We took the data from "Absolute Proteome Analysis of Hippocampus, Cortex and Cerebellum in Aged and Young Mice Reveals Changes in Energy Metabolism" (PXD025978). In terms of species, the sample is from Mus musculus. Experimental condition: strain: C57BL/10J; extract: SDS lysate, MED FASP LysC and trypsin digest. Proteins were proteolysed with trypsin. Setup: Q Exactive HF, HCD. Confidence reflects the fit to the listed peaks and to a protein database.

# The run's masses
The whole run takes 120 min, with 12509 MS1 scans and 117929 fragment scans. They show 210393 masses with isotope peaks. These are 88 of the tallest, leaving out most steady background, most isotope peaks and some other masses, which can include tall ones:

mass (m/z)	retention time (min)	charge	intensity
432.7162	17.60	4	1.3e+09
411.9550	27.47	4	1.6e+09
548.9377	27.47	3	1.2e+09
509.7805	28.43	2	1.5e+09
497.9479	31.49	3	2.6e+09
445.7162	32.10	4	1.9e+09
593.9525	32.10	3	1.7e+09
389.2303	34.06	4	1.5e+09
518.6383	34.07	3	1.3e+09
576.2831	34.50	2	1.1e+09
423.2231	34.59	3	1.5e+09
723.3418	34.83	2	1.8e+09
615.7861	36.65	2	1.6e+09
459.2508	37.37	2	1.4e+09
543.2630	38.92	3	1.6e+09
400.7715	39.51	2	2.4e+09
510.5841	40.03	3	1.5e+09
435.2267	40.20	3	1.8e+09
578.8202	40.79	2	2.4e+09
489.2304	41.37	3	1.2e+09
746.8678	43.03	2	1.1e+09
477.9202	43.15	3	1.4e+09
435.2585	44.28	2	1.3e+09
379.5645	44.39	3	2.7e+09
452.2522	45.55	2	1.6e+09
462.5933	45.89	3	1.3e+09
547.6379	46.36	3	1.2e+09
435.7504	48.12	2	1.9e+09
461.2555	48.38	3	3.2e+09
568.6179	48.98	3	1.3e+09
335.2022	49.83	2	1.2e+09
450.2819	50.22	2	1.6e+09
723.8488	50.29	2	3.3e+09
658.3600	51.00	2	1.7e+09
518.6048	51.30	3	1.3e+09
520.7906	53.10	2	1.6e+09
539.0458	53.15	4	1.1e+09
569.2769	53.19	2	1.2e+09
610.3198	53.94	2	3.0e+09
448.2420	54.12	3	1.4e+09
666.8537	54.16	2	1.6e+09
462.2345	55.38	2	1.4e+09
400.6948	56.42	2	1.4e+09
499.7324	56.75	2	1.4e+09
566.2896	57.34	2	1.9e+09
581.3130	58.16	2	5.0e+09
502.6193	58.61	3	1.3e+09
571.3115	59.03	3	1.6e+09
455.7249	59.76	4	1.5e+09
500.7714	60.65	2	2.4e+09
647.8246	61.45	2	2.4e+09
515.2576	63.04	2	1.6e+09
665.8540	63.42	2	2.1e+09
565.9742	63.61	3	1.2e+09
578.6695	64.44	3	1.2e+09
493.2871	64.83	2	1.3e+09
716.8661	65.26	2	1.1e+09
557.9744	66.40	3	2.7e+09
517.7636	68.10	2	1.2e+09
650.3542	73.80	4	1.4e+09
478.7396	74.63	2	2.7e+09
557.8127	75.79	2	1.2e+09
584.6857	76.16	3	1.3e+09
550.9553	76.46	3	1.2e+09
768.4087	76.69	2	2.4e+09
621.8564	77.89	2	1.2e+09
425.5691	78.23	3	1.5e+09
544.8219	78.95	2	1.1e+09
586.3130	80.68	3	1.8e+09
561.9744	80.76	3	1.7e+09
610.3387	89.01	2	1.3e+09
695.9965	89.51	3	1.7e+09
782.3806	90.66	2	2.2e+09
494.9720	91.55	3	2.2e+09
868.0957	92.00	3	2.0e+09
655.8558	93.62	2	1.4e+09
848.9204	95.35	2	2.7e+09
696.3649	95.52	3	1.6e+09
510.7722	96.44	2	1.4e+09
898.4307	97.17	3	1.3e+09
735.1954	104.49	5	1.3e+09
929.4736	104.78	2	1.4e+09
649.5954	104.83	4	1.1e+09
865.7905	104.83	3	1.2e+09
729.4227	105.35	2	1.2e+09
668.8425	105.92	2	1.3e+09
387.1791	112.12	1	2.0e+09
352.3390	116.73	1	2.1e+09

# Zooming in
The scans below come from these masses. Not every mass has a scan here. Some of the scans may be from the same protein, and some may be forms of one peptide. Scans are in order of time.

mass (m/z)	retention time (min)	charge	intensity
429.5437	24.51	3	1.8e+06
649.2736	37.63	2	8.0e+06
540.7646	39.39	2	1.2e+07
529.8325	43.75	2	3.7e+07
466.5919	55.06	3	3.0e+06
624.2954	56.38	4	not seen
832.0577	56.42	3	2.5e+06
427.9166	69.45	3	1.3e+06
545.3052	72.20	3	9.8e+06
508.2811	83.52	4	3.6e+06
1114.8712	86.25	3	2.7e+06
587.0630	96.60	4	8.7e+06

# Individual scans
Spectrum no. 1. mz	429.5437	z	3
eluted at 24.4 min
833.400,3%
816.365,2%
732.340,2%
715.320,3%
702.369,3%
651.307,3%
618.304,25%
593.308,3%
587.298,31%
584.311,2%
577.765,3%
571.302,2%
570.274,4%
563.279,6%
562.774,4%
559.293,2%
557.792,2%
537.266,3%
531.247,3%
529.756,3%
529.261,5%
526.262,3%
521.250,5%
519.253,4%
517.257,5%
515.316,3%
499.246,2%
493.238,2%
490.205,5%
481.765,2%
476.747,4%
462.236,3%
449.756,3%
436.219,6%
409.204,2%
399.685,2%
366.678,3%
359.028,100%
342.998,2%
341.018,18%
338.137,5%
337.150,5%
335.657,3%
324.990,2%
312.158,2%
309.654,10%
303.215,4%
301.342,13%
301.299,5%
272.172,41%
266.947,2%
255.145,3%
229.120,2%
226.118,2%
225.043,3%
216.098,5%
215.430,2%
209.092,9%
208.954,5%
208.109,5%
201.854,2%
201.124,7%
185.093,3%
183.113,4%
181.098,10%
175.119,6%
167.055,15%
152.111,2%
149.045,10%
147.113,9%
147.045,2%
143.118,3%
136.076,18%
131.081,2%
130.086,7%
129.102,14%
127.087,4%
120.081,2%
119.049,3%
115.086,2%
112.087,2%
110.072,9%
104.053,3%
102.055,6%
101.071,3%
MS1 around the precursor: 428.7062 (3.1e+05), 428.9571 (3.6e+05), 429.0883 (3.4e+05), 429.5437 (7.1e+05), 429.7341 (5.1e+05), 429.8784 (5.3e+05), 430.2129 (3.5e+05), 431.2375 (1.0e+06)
Fragment ions: 147.113 -> y_1 +K, 303.215 -> y_2 +R, 152.111 -> y_2^2+, 521.250 -> y_4 +CD, 618.304 -> y_5 +P, 309.654 -> y_5^2+, 732.340 -> y_6 +N, 366.678 -> y_6^2+, 833.400 -> y_7 +T, 531.247 -> y_9^2+ +EV, 226.118 -> b_2 +QP, 129.102 -> y_1-18, 130.086 -> y_1-17, 715.320 -> y_6-17, 816.365 -> y_7-17, 208.109 -> b_2-18, 209.092 -> b_2-17, 337.150 -> b_3-18, 338.137 -> b_3-17, 436.219 -> b_4-18, 537.266 -> b_5-18, 651.307 -> b_6-18, 101.071 -> a_1, 102.055 -> immonium E, 112.087 -> immonium R-17
Hits:
#1 QPEVTNPCDRK, 99%

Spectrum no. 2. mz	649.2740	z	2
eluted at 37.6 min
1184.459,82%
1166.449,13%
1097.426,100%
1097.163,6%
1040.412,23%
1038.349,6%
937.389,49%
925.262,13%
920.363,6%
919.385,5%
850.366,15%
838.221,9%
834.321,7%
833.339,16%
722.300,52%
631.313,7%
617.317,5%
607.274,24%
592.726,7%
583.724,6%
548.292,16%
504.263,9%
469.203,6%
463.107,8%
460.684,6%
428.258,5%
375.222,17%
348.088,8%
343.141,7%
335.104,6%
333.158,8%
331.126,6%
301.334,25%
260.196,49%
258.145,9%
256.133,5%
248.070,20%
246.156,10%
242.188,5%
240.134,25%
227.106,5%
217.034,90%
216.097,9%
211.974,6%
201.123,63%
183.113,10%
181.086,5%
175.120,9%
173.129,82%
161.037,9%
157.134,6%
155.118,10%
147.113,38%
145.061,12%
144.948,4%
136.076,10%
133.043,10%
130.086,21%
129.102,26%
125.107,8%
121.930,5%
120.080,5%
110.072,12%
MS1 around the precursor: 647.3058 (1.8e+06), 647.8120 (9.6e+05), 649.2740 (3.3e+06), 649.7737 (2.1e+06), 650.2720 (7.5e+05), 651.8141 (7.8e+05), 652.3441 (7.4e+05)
Fragment ions: 147.113 -> y_1 +K, 260.196 -> y_2 +L, 375.222 -> y_3 +D, 504.263 -> y_4 +E, 607.274 -> y_5 +C, 722.300 -> y_6 +D, 850.366 -> y_7 +Q, 937.389 -> y_8 +S, 469.203 -> y_8^2+, 1040.412 -> y_9 +C, 1097.426 -> y_10 +G, 1184.459 -> y_11 +S, 592.726 -> y_11^2+, 201.123 -> b_2 +LS, 258.145 -> b_3 +G, 1038.349 -> b_10, 129.102 -> y_1-18, 130.086 -> y_1-17, 242.188 -> y_2-18, 833.339 -> y_7-17, 919.385 -> y_8-18, 920.363 -> y_8-17, 460.684 -> y_8-17^2+, 1166.449 -> y_11-18, 583.724 -> y_11-18^2+, 183.113 -> b_2-18, 240.134 -> b_3-18, 343.141 -> b_4-18, 173.129 -> a_2, 133.043 -> int(GC-28), 145.061 -> int(SG), 161.037 -> int(GC), 216.097 -> int(SQ), 248.070 -> int(SGC), 331.126 -> int(SQD), 335.104 -> int(SGCS), 348.088 -> int(DCE)
Hits:
#1 LSGCSQDCEDLK, 99%

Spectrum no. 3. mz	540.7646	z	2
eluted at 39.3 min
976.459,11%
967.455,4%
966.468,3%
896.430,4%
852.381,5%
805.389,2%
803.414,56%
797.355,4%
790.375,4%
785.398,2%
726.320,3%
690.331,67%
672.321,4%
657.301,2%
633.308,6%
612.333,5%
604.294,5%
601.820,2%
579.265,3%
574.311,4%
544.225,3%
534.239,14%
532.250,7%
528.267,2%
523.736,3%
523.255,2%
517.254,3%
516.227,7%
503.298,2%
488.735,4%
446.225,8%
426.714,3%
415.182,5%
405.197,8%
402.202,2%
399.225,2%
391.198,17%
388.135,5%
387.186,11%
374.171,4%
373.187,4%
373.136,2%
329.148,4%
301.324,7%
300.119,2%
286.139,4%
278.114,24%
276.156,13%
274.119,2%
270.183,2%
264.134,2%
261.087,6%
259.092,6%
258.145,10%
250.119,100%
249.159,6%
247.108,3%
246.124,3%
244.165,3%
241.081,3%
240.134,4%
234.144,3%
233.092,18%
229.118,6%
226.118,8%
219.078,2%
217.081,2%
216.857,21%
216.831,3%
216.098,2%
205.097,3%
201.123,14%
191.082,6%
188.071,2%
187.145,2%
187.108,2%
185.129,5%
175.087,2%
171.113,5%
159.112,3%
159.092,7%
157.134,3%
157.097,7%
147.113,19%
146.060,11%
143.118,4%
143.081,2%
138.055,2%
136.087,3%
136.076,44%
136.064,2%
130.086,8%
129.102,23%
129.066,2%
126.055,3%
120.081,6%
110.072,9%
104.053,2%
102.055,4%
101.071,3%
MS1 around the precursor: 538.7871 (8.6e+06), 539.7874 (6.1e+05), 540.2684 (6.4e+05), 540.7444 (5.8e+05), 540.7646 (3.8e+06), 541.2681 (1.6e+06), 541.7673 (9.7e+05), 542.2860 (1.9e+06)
Fragment ions: 147.113 -> y_1 +K, 276.156 -> y_2 +E, 405.197 -> y_3 +E, 534.239 -> y_4 +E, 633.308 -> y_5 +V, 690.331 -> y_6 +G, 803.414 -> y_7 +L, 966.468 -> y_8 +Y, 278.114 -> b_2 +NY, 391.198 -> b_3 +L, 129.102 -> y_1-18, 130.086 -> y_1-17, 258.145 -> y_2-18, 387.186 -> y_3-18, 516.227 -> y_4-18, 672.321 -> y_6-18, 785.398 -> y_7-18, 261.087 -> b_2-17, 373.187 -> b_3-18, 374.171 -> b_3-17, 250.119 -> a_2, 532.250 -> parent-17^2+, 143.118 -> int(LG-28), 157.097 -> int(GV), 171.113 -> int(LG), 201.123 -> int(VE-28), 229.118 -> int(VE), 241.081 -> int(EE-18), 259.092 -> int(EE), 270.183 -> int(LGV), 286.139 -> int(GVE), 388.135 -> int(EEE), 399.225 -> int(LGVE), 415.182 -> int(GVEE), 102.055 -> immonium E, 136.076 -> immonium Y
Hits:
#1 NYLGVEEEK, 99%

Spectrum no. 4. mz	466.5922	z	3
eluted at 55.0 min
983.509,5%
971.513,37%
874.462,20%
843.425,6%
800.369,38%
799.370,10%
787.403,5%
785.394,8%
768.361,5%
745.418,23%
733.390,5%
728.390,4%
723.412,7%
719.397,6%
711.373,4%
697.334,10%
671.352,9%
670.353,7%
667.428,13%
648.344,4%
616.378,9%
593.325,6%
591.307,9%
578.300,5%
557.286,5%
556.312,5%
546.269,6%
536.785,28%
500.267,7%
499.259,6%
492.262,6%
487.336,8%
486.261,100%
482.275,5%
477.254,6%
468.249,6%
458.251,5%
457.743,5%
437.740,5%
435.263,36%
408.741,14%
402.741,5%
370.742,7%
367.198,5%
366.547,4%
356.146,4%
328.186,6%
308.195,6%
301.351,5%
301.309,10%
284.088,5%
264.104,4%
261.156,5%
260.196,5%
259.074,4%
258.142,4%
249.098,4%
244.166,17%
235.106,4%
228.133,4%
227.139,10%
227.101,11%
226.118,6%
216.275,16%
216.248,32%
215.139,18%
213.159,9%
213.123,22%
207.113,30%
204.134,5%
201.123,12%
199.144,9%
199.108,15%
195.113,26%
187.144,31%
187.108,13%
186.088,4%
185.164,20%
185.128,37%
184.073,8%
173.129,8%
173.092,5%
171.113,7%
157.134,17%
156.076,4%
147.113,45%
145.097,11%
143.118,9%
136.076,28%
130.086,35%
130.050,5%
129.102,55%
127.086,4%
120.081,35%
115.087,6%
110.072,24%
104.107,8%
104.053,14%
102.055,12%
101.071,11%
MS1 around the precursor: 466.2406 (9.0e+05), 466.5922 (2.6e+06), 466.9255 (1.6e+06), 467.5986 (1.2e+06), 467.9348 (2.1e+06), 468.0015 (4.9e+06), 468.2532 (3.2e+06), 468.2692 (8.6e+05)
Fragment ions: 147.113 -> y_1 +K, 261.156 -> y_2 +N, 195.113 -> y_4^2+ +GA, 591.307 -> y_6 +TT, 719.397 -> y_7 +K, 201.123 -> b_2 +SI, 129.102 -> y_1-18, 130.086 -> y_1-17, 173.129 -> a_2, 110.072 -> immonium H
Hits:
#1 SINRAHKTTGANK, 80%

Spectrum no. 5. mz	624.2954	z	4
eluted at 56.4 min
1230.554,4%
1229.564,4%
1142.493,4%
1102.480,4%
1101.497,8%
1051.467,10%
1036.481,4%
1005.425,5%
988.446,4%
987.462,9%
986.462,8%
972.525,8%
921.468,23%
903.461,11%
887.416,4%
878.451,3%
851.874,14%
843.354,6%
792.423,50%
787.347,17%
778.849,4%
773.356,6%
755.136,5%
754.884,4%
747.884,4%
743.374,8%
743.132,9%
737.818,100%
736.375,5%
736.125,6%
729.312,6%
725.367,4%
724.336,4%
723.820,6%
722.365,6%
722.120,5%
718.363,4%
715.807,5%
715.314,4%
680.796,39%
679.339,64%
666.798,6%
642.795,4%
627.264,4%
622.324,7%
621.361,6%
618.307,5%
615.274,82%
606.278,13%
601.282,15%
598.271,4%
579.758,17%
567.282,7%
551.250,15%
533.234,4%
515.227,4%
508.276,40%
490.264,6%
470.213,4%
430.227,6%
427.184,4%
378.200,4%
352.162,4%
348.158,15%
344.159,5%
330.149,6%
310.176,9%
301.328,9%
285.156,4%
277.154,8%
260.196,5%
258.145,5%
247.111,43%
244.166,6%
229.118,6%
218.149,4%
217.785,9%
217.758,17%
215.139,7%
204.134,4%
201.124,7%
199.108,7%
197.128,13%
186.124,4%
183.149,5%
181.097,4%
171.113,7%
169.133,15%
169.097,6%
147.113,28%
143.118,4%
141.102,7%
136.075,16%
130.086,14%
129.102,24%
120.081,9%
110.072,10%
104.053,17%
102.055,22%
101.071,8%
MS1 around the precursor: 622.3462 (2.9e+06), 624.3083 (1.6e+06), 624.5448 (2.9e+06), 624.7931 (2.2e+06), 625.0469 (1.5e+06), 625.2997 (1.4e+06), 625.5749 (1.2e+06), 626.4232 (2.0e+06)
Fragment ions: 147.113 -> y_1 +K, 310.176 -> y_2 +Y, 508.276 -> y_4 +PT, 622.324 -> y_5 +N, 679.339 -> y_6 +G, 792.423 -> y_7 +I, 921.468 -> y_8 +E, 470.213 -> b_4, 598.271 -> b_5 +Q, 986.462 -> b_8 +RMT, 1101.497 -> b_9 +N(deam), 551.250 -> b_9^2+, 579.758 -> b_10^2+ +G, 615.274 -> b_11^2+ +A, 680.796 -> b_12^2+ +M, 737.818 -> b_13^2+ +N, 787.347 -> b_14^2+ +V, 851.874 -> b_15^2+ +E, 129.102 -> y_1-18, 130.086 -> y_1-17, 490.264 -> y_4-18, 903.461 -> y_8-18, 606.278 -> b_11-18^2+, 729.312 -> b_13-17^2+, 843.354 -> b_15-17^2+, 143.118 -> int(IG-28), 171.113 -> int(IG), 181.097 -> int(PT-18), 199.108 -> int(PT), 201.124 -> int(VE-28), 229.118 -> int(VE), 285.156 -> int(IGN), 101.071 -> immonium Q, 102.055 -> immonium E, 104.053 -> immonium M, 110.072 -> immonium H, 120.081 -> immonium F, 136.075 -> immonium Y, 987.462 -> b_8 M+1
Hits:
#1 GFQHQRMTN(deam)GAMNVEIGNPTYK, 98%

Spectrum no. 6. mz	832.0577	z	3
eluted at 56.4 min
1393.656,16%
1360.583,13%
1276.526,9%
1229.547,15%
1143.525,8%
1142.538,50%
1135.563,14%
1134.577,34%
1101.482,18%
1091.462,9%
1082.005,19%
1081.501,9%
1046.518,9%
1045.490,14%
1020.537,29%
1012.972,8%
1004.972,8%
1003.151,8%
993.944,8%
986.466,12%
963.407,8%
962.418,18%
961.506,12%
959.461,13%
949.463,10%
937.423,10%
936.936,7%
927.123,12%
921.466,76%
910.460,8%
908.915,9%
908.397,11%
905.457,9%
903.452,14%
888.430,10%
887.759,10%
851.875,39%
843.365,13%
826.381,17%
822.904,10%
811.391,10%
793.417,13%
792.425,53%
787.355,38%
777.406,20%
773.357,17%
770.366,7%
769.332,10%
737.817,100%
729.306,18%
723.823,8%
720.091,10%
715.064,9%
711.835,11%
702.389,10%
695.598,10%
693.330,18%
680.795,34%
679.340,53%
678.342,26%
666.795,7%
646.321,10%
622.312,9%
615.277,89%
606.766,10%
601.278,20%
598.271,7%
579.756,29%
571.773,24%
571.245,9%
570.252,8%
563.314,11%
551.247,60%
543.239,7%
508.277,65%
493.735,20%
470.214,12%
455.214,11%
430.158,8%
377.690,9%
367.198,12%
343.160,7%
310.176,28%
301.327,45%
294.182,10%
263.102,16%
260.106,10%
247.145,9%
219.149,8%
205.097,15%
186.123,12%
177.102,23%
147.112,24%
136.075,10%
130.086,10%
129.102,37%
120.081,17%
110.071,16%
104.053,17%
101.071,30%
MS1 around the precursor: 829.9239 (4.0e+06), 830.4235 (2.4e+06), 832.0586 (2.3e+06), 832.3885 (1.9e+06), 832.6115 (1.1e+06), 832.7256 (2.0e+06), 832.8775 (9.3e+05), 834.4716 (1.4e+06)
The same neutral mass as scan 5, in a different charge state and at about the same time. Shared peaks include scan 5's b_15^2+, y_1, y_2, y_4, y_5, y_6, y_7 and y_8.
Fragment ions: 147.112 -> y_1 +K, 310.176 -> y_2 +Y, 508.277 -> y_4 +PT, 622.312 -> y_5 +N, 679.340 -> y_6 +G, 792.425 -> y_7 +I, 921.466 -> y_8 +E, 1020.537 -> y_9 +V, 1134.577 -> y_10 +N, 1012.972 -> y_18^2+, 1081.501 -> y_19^2+ +H, 205.097 -> b_2 +GF, 470.214 -> b_4 +QH, 598.271 -> b_5 +Q, 377.690 -> b_6^2+ +R, 986.466 -> b_8 +MT, 493.735 -> b_8^2+, 1101.482 -> b_9 +N(deam), 551.247 -> b_9^2+, 579.756 -> b_10^2+ +G, 1229.547 -> b_11 +A, 615.277 -> b_11^2+, 1360.583 -> b_12 +M, 680.795 -> b_12^2+, 737.817 -> b_13^2+ +N, 787.355 -> b_14^2+ +V, 851.875 -> b_15^2+ +E, 936.936 -> b_17^2+ +IG, 993.944 -> b_18^2+ +N, 129.102 -> y_1-18, 130.086 -> y_1-17, 903.452 -> y_8-18, 571.245 -> b_10-17^2+, 606.766 -> b_11-17^2+, 729.306 -> b_13-17^2+, 843.365 -> b_15-17^2+, 177.102 -> a_2, 826.381 -> parent-17^3+, 260.106 -> int(GAM), 343.160 -> int(NVE), 101.071 -> immonium Q, 104.053 -> immonium M, 110.071 -> immonium H, 120.081 -> immonium F, 136.075 -> immonium Y, 1082.005 -> y_19^2+ M+1
Hits:
#1 GFQHQRMTN(deam)GAMNVEIGNPTYK, 99%

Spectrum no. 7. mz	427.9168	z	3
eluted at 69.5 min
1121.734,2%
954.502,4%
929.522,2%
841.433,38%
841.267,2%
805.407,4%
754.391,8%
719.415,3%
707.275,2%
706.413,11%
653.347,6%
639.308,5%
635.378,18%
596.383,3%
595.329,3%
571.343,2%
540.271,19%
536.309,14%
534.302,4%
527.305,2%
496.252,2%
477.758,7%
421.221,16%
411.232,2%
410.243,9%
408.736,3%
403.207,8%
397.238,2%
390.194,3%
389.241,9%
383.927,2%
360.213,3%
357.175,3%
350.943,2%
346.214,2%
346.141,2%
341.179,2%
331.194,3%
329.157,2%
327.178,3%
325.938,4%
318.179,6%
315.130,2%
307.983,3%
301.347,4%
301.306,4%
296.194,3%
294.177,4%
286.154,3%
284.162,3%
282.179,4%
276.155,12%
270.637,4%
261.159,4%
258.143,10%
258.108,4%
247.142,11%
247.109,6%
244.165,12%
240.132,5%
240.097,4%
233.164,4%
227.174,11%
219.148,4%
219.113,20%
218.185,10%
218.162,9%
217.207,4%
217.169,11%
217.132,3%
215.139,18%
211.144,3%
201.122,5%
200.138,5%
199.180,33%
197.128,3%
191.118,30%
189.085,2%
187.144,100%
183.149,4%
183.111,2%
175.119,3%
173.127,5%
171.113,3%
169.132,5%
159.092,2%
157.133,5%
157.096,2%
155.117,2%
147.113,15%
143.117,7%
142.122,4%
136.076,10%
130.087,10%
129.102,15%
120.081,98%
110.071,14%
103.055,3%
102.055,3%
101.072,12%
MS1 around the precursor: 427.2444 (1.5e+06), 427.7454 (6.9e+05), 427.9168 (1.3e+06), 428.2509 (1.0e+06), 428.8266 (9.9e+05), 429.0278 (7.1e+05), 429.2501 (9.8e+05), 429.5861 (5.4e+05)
Fragment ions: 247.109 -> y_2 +PM, 403.207 -> y_3 +R, 540.271 -> y_4 +H, 270.637 -> y_4^2+, 653.347 -> y_5 +L, 327.178 -> y_5^2+, 754.391 -> y_6 +T, 841.433 -> y_7 +S, 421.221 -> y_7^2+, 954.502 -> y_8 +I, 477.758 -> y_8^2+, 534.302 -> y_9^2+ +L, 215.139 -> b_2 +TL, 197.128 -> b_2-18, 187.144 -> a_2, 110.071 -> immonium H
Hits:
#1 TLLISTLHRPM, 99%

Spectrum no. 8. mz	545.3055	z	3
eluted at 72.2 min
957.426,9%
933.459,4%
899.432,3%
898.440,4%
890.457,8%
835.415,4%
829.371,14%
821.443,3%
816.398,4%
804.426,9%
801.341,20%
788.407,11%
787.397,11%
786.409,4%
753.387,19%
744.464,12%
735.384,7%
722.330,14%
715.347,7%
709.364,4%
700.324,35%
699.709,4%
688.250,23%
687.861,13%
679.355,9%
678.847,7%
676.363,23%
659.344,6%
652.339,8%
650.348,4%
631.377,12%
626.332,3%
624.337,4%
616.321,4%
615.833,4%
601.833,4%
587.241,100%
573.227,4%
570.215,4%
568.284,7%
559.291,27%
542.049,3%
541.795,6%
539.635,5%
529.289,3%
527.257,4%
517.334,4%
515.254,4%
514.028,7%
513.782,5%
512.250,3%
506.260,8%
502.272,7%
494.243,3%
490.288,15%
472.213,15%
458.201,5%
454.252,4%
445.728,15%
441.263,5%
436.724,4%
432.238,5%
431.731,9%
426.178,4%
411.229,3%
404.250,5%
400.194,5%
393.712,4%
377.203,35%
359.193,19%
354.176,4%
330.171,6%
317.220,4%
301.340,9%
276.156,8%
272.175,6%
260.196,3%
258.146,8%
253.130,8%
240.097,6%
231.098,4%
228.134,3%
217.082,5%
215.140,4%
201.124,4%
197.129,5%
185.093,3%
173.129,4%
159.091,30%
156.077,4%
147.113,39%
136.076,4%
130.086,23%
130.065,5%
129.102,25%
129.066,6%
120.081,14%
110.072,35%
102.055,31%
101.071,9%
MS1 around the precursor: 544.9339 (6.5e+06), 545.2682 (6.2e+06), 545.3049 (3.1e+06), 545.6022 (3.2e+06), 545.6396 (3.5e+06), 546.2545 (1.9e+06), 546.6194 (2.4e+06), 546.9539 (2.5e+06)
Fragment ions: 147.113 -> y_1 +K, 260.196 -> y_2 +L, 317.220 -> y_3 +G, 404.250 -> y_4 +S, 517.334 -> y_5 +I, 631.377 -> y_6 +N, 744.464 -> y_7 +L, 441.263 -> y_8^2+ +H, 652.339 -> b_6, 753.387 -> b_7 +T, 377.203 -> b_7^2+, 890.457 -> b_8 +H, 445.728 -> b_8^2+, 502.272 -> b_9^2+ +L, 559.291 -> b_10^2+ +N, 615.833 -> b_11^2+ +I, 659.344 -> b_12^2+ +S, 687.861 -> b_13^2+ +G, 129.102 -> y_1-18, 130.086 -> y_1-17, 735.384 -> b_7-18, 436.724 -> b_8-18^2+, 650.348 -> b_12-18^2+, 678.847 -> b_13-18^2+, 679.355 -> b_13-17^2+, 197.129 -> a_2, 539.635 -> parent-17^3+, 258.146 -> int(GVT), 101.071 -> immonium Q, 110.072 -> immonium H
Hits:
#1 (pyro)-QIDRGVTHLNISGLK, 99%
Likely co-fragmented peptide: READDLEQWITEK [z=3] - 276.156 -> y_2, 472.213 -> b_4, 490.288 -> y_4, 587.241 -> b_5, 676.363 -> y_5, 700.324 -> b_6, 804.426 -> y_6, 829.371 -> b_7, 957.426 -> b_8

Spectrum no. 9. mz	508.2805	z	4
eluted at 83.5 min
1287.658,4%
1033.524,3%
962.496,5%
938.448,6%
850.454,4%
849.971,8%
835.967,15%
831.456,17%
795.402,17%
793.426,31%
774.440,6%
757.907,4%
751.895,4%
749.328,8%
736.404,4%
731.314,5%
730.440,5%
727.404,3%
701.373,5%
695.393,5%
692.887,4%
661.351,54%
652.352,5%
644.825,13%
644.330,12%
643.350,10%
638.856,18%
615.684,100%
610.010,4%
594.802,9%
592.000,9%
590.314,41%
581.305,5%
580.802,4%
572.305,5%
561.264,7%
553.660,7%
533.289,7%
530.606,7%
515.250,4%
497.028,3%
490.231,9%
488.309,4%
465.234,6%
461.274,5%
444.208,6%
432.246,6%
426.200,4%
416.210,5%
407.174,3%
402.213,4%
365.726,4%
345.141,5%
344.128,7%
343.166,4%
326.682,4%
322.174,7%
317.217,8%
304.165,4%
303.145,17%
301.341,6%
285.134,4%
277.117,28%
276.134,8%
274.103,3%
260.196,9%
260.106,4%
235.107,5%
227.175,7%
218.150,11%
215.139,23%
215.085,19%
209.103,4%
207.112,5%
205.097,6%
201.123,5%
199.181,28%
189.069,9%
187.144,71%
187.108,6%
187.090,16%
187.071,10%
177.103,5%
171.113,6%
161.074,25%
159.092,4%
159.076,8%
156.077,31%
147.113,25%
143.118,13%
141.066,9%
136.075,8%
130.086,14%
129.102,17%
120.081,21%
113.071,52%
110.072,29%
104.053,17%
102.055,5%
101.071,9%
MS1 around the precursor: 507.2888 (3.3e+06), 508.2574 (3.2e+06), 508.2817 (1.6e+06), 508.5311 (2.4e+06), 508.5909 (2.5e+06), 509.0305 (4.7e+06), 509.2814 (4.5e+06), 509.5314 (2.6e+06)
Compared with scan 7, the neutral mass is about 748.36 Da heavier. The peaks in common include scan 7's b_2. Moved by the same mass, divided by the ion's charge: scan 7's y_4^2+ to 644.825 (y_10^2+ here), y_5^2+ to 701.373 (y_11^2+ here), y_7^2+ to 795.402 (y_13^2+ here).
Fragment ions: 156.077 -> y_1 +H, 303.145 -> y_2 +F, 402.213 -> y_3 +V, 652.352 -> y_5 +LH, 326.682 -> y_5^2+, 644.825 -> y_10^2+, 701.373 -> y_11^2+ +L, 751.895 -> y_12^2+ +T, 795.402 -> y_13^2+ +S, 530.606 -> y_13^3+, 215.139 -> b_2 +TL, 285.134 -> y_2-18, 187.144 -> a_2, 344.128 -> int(PMD), 104.053 -> immonium M, 110.072 -> immonium H, 120.081 -> immonium F
Hits:
#1 TLLISTLHRPMDLHVFH, 95%

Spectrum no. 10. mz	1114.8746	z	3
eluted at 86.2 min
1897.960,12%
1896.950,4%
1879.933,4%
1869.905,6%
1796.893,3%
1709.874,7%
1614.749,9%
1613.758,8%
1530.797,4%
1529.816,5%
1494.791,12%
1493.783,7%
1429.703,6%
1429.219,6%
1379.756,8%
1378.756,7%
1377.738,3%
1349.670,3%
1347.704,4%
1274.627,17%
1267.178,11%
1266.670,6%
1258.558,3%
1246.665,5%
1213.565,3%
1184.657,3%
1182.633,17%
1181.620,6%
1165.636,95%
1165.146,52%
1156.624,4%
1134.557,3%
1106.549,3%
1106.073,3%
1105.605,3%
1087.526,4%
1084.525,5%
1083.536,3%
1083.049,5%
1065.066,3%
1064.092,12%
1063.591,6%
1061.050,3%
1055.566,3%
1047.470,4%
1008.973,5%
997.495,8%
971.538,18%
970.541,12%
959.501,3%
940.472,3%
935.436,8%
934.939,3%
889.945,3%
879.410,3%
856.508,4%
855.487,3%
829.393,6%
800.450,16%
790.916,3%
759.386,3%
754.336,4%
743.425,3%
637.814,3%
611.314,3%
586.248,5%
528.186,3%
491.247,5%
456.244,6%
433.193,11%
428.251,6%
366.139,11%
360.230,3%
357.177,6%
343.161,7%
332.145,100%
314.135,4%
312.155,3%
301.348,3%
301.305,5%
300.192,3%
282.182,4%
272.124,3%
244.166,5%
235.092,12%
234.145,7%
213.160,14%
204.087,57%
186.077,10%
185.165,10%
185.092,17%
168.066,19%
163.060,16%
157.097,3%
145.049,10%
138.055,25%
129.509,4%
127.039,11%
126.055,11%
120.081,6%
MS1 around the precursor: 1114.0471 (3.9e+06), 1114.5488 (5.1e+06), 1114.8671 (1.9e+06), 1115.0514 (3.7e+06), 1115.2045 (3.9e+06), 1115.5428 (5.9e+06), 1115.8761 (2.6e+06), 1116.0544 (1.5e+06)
Fragment ions: 234.145 -> y_2 +SK, 491.247 -> y_5 +AAD, 800.450 -> y_8 +PIV, 300.192 -> b_3 +LSV, 332.145 -> y_3-17, 282.182 -> b_3-18, 138.055 -> oxonium HexNAc fragment, 168.066 -> oxonium HexNAc-2H2O, 186.077 -> oxonium HexNAc-H2O, 204.087 -> oxonium HexNAc, 366.139 -> oxonium HexHexNAc, 528.186 -> oxonium Hex2HexNAc, 1063.591 -> Y0^2+, 1165.146 -> Y1^2+, 1266.670 -> Y2^2+, 1347.704 -> Y3^2+, 314.135 -> int(TDP), 357.177 -> int(VAAD), 1064.092 -> Y0^2+ M+1, 1267.178 -> Y2^2+ M+1
Hits:
#1 LSVIGSIRLN(HexNAc2Hex5)GTDPIVAADSK, 90%

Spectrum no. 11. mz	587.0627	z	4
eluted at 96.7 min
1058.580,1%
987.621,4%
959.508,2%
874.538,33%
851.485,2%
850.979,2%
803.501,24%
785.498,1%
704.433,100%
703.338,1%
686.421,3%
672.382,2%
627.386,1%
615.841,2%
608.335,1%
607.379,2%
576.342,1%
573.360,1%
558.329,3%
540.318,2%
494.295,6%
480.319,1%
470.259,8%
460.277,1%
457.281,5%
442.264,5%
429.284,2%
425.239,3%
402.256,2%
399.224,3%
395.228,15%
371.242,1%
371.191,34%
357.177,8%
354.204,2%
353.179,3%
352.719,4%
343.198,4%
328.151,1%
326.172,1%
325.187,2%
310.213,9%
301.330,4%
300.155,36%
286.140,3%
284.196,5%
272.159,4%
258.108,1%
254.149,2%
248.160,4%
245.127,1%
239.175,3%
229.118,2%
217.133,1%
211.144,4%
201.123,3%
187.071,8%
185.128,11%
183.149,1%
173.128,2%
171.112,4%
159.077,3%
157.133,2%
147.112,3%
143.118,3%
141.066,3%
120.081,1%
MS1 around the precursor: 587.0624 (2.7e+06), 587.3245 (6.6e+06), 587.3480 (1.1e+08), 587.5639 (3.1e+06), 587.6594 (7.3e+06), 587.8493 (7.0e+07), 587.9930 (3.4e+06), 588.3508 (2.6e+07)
Fragment ions: 147.112 -> y_1 +K, 615.841 -> y_9^2+, 672.382 -> y_10^2+ +I, 850.979 -> y_13^2+ +PFL, 171.112 -> b_2 +AV, 272.159 -> b_3 +T, 254.149 -> b_3-18, 143.118 -> a_2, 120.081 -> immonium F, 851.485 -> y_13^2+ M+1
Hits:
#1 AVTDEEPFLIFANRYYLRK, 75%
Likely co-fragmented peptide: ADIAVPLVFTK [z=2] - 187.071 -> b_2, 248.160 -> y_2, 300.155 -> b_3, 371.191 -> b_4, 395.228 -> y_3, 470.259 -> b_5, 494.295 -> y_4, 607.379 -> y_5, 704.433 -> y_6, 803.501 -> y_7, 874.538 -> y_8, 987.621 -> y_9

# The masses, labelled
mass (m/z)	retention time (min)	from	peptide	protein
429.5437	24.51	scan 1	QPEVTNPCDRK	Lrp1
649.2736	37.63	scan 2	LSGCSQDCEDLK	Lrp1
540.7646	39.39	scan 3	NYLGVEEEK	Slc39a10
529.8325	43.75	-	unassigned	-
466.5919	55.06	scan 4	SINRAHKTTGANK (uncertain)	Lrp1, if the peptide is right
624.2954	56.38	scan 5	GFQHQRMTN(deam)GAMNVEIGNPTYK	Lrp1
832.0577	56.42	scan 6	GFQHQRMTN(deam)GAMNVEIGNPTYK	Lrp1
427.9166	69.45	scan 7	TLLISTLHRPM	Lrp1
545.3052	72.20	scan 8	(pyro)-QIDRGVTHLNISGLK	Lrp1
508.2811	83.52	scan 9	TLLISTLHRPMDLHVFH	Lrp1
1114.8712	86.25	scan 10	LSVIGSIRLN(HexNAc2Hex5)GTDPIVAADSK	Lrp1
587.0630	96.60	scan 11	AVTDEEPFLIFANRYYLRK (uncertain)	Lrp1, if the peptide is right

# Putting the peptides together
- Scans 1, 2, 5, 6, 7, 8, 9 and 10: 7 peptides of Prolow-density lipoprotein receptor-related protein 1 (Lrp1, Q91ZX7). These scans cover residues 2950-2961, 3267-3283, 3945-3959, 4067-4087, 4145-4155 and 4454-4475 of its 4545 residues. Scans 4 and 11 may belong here too.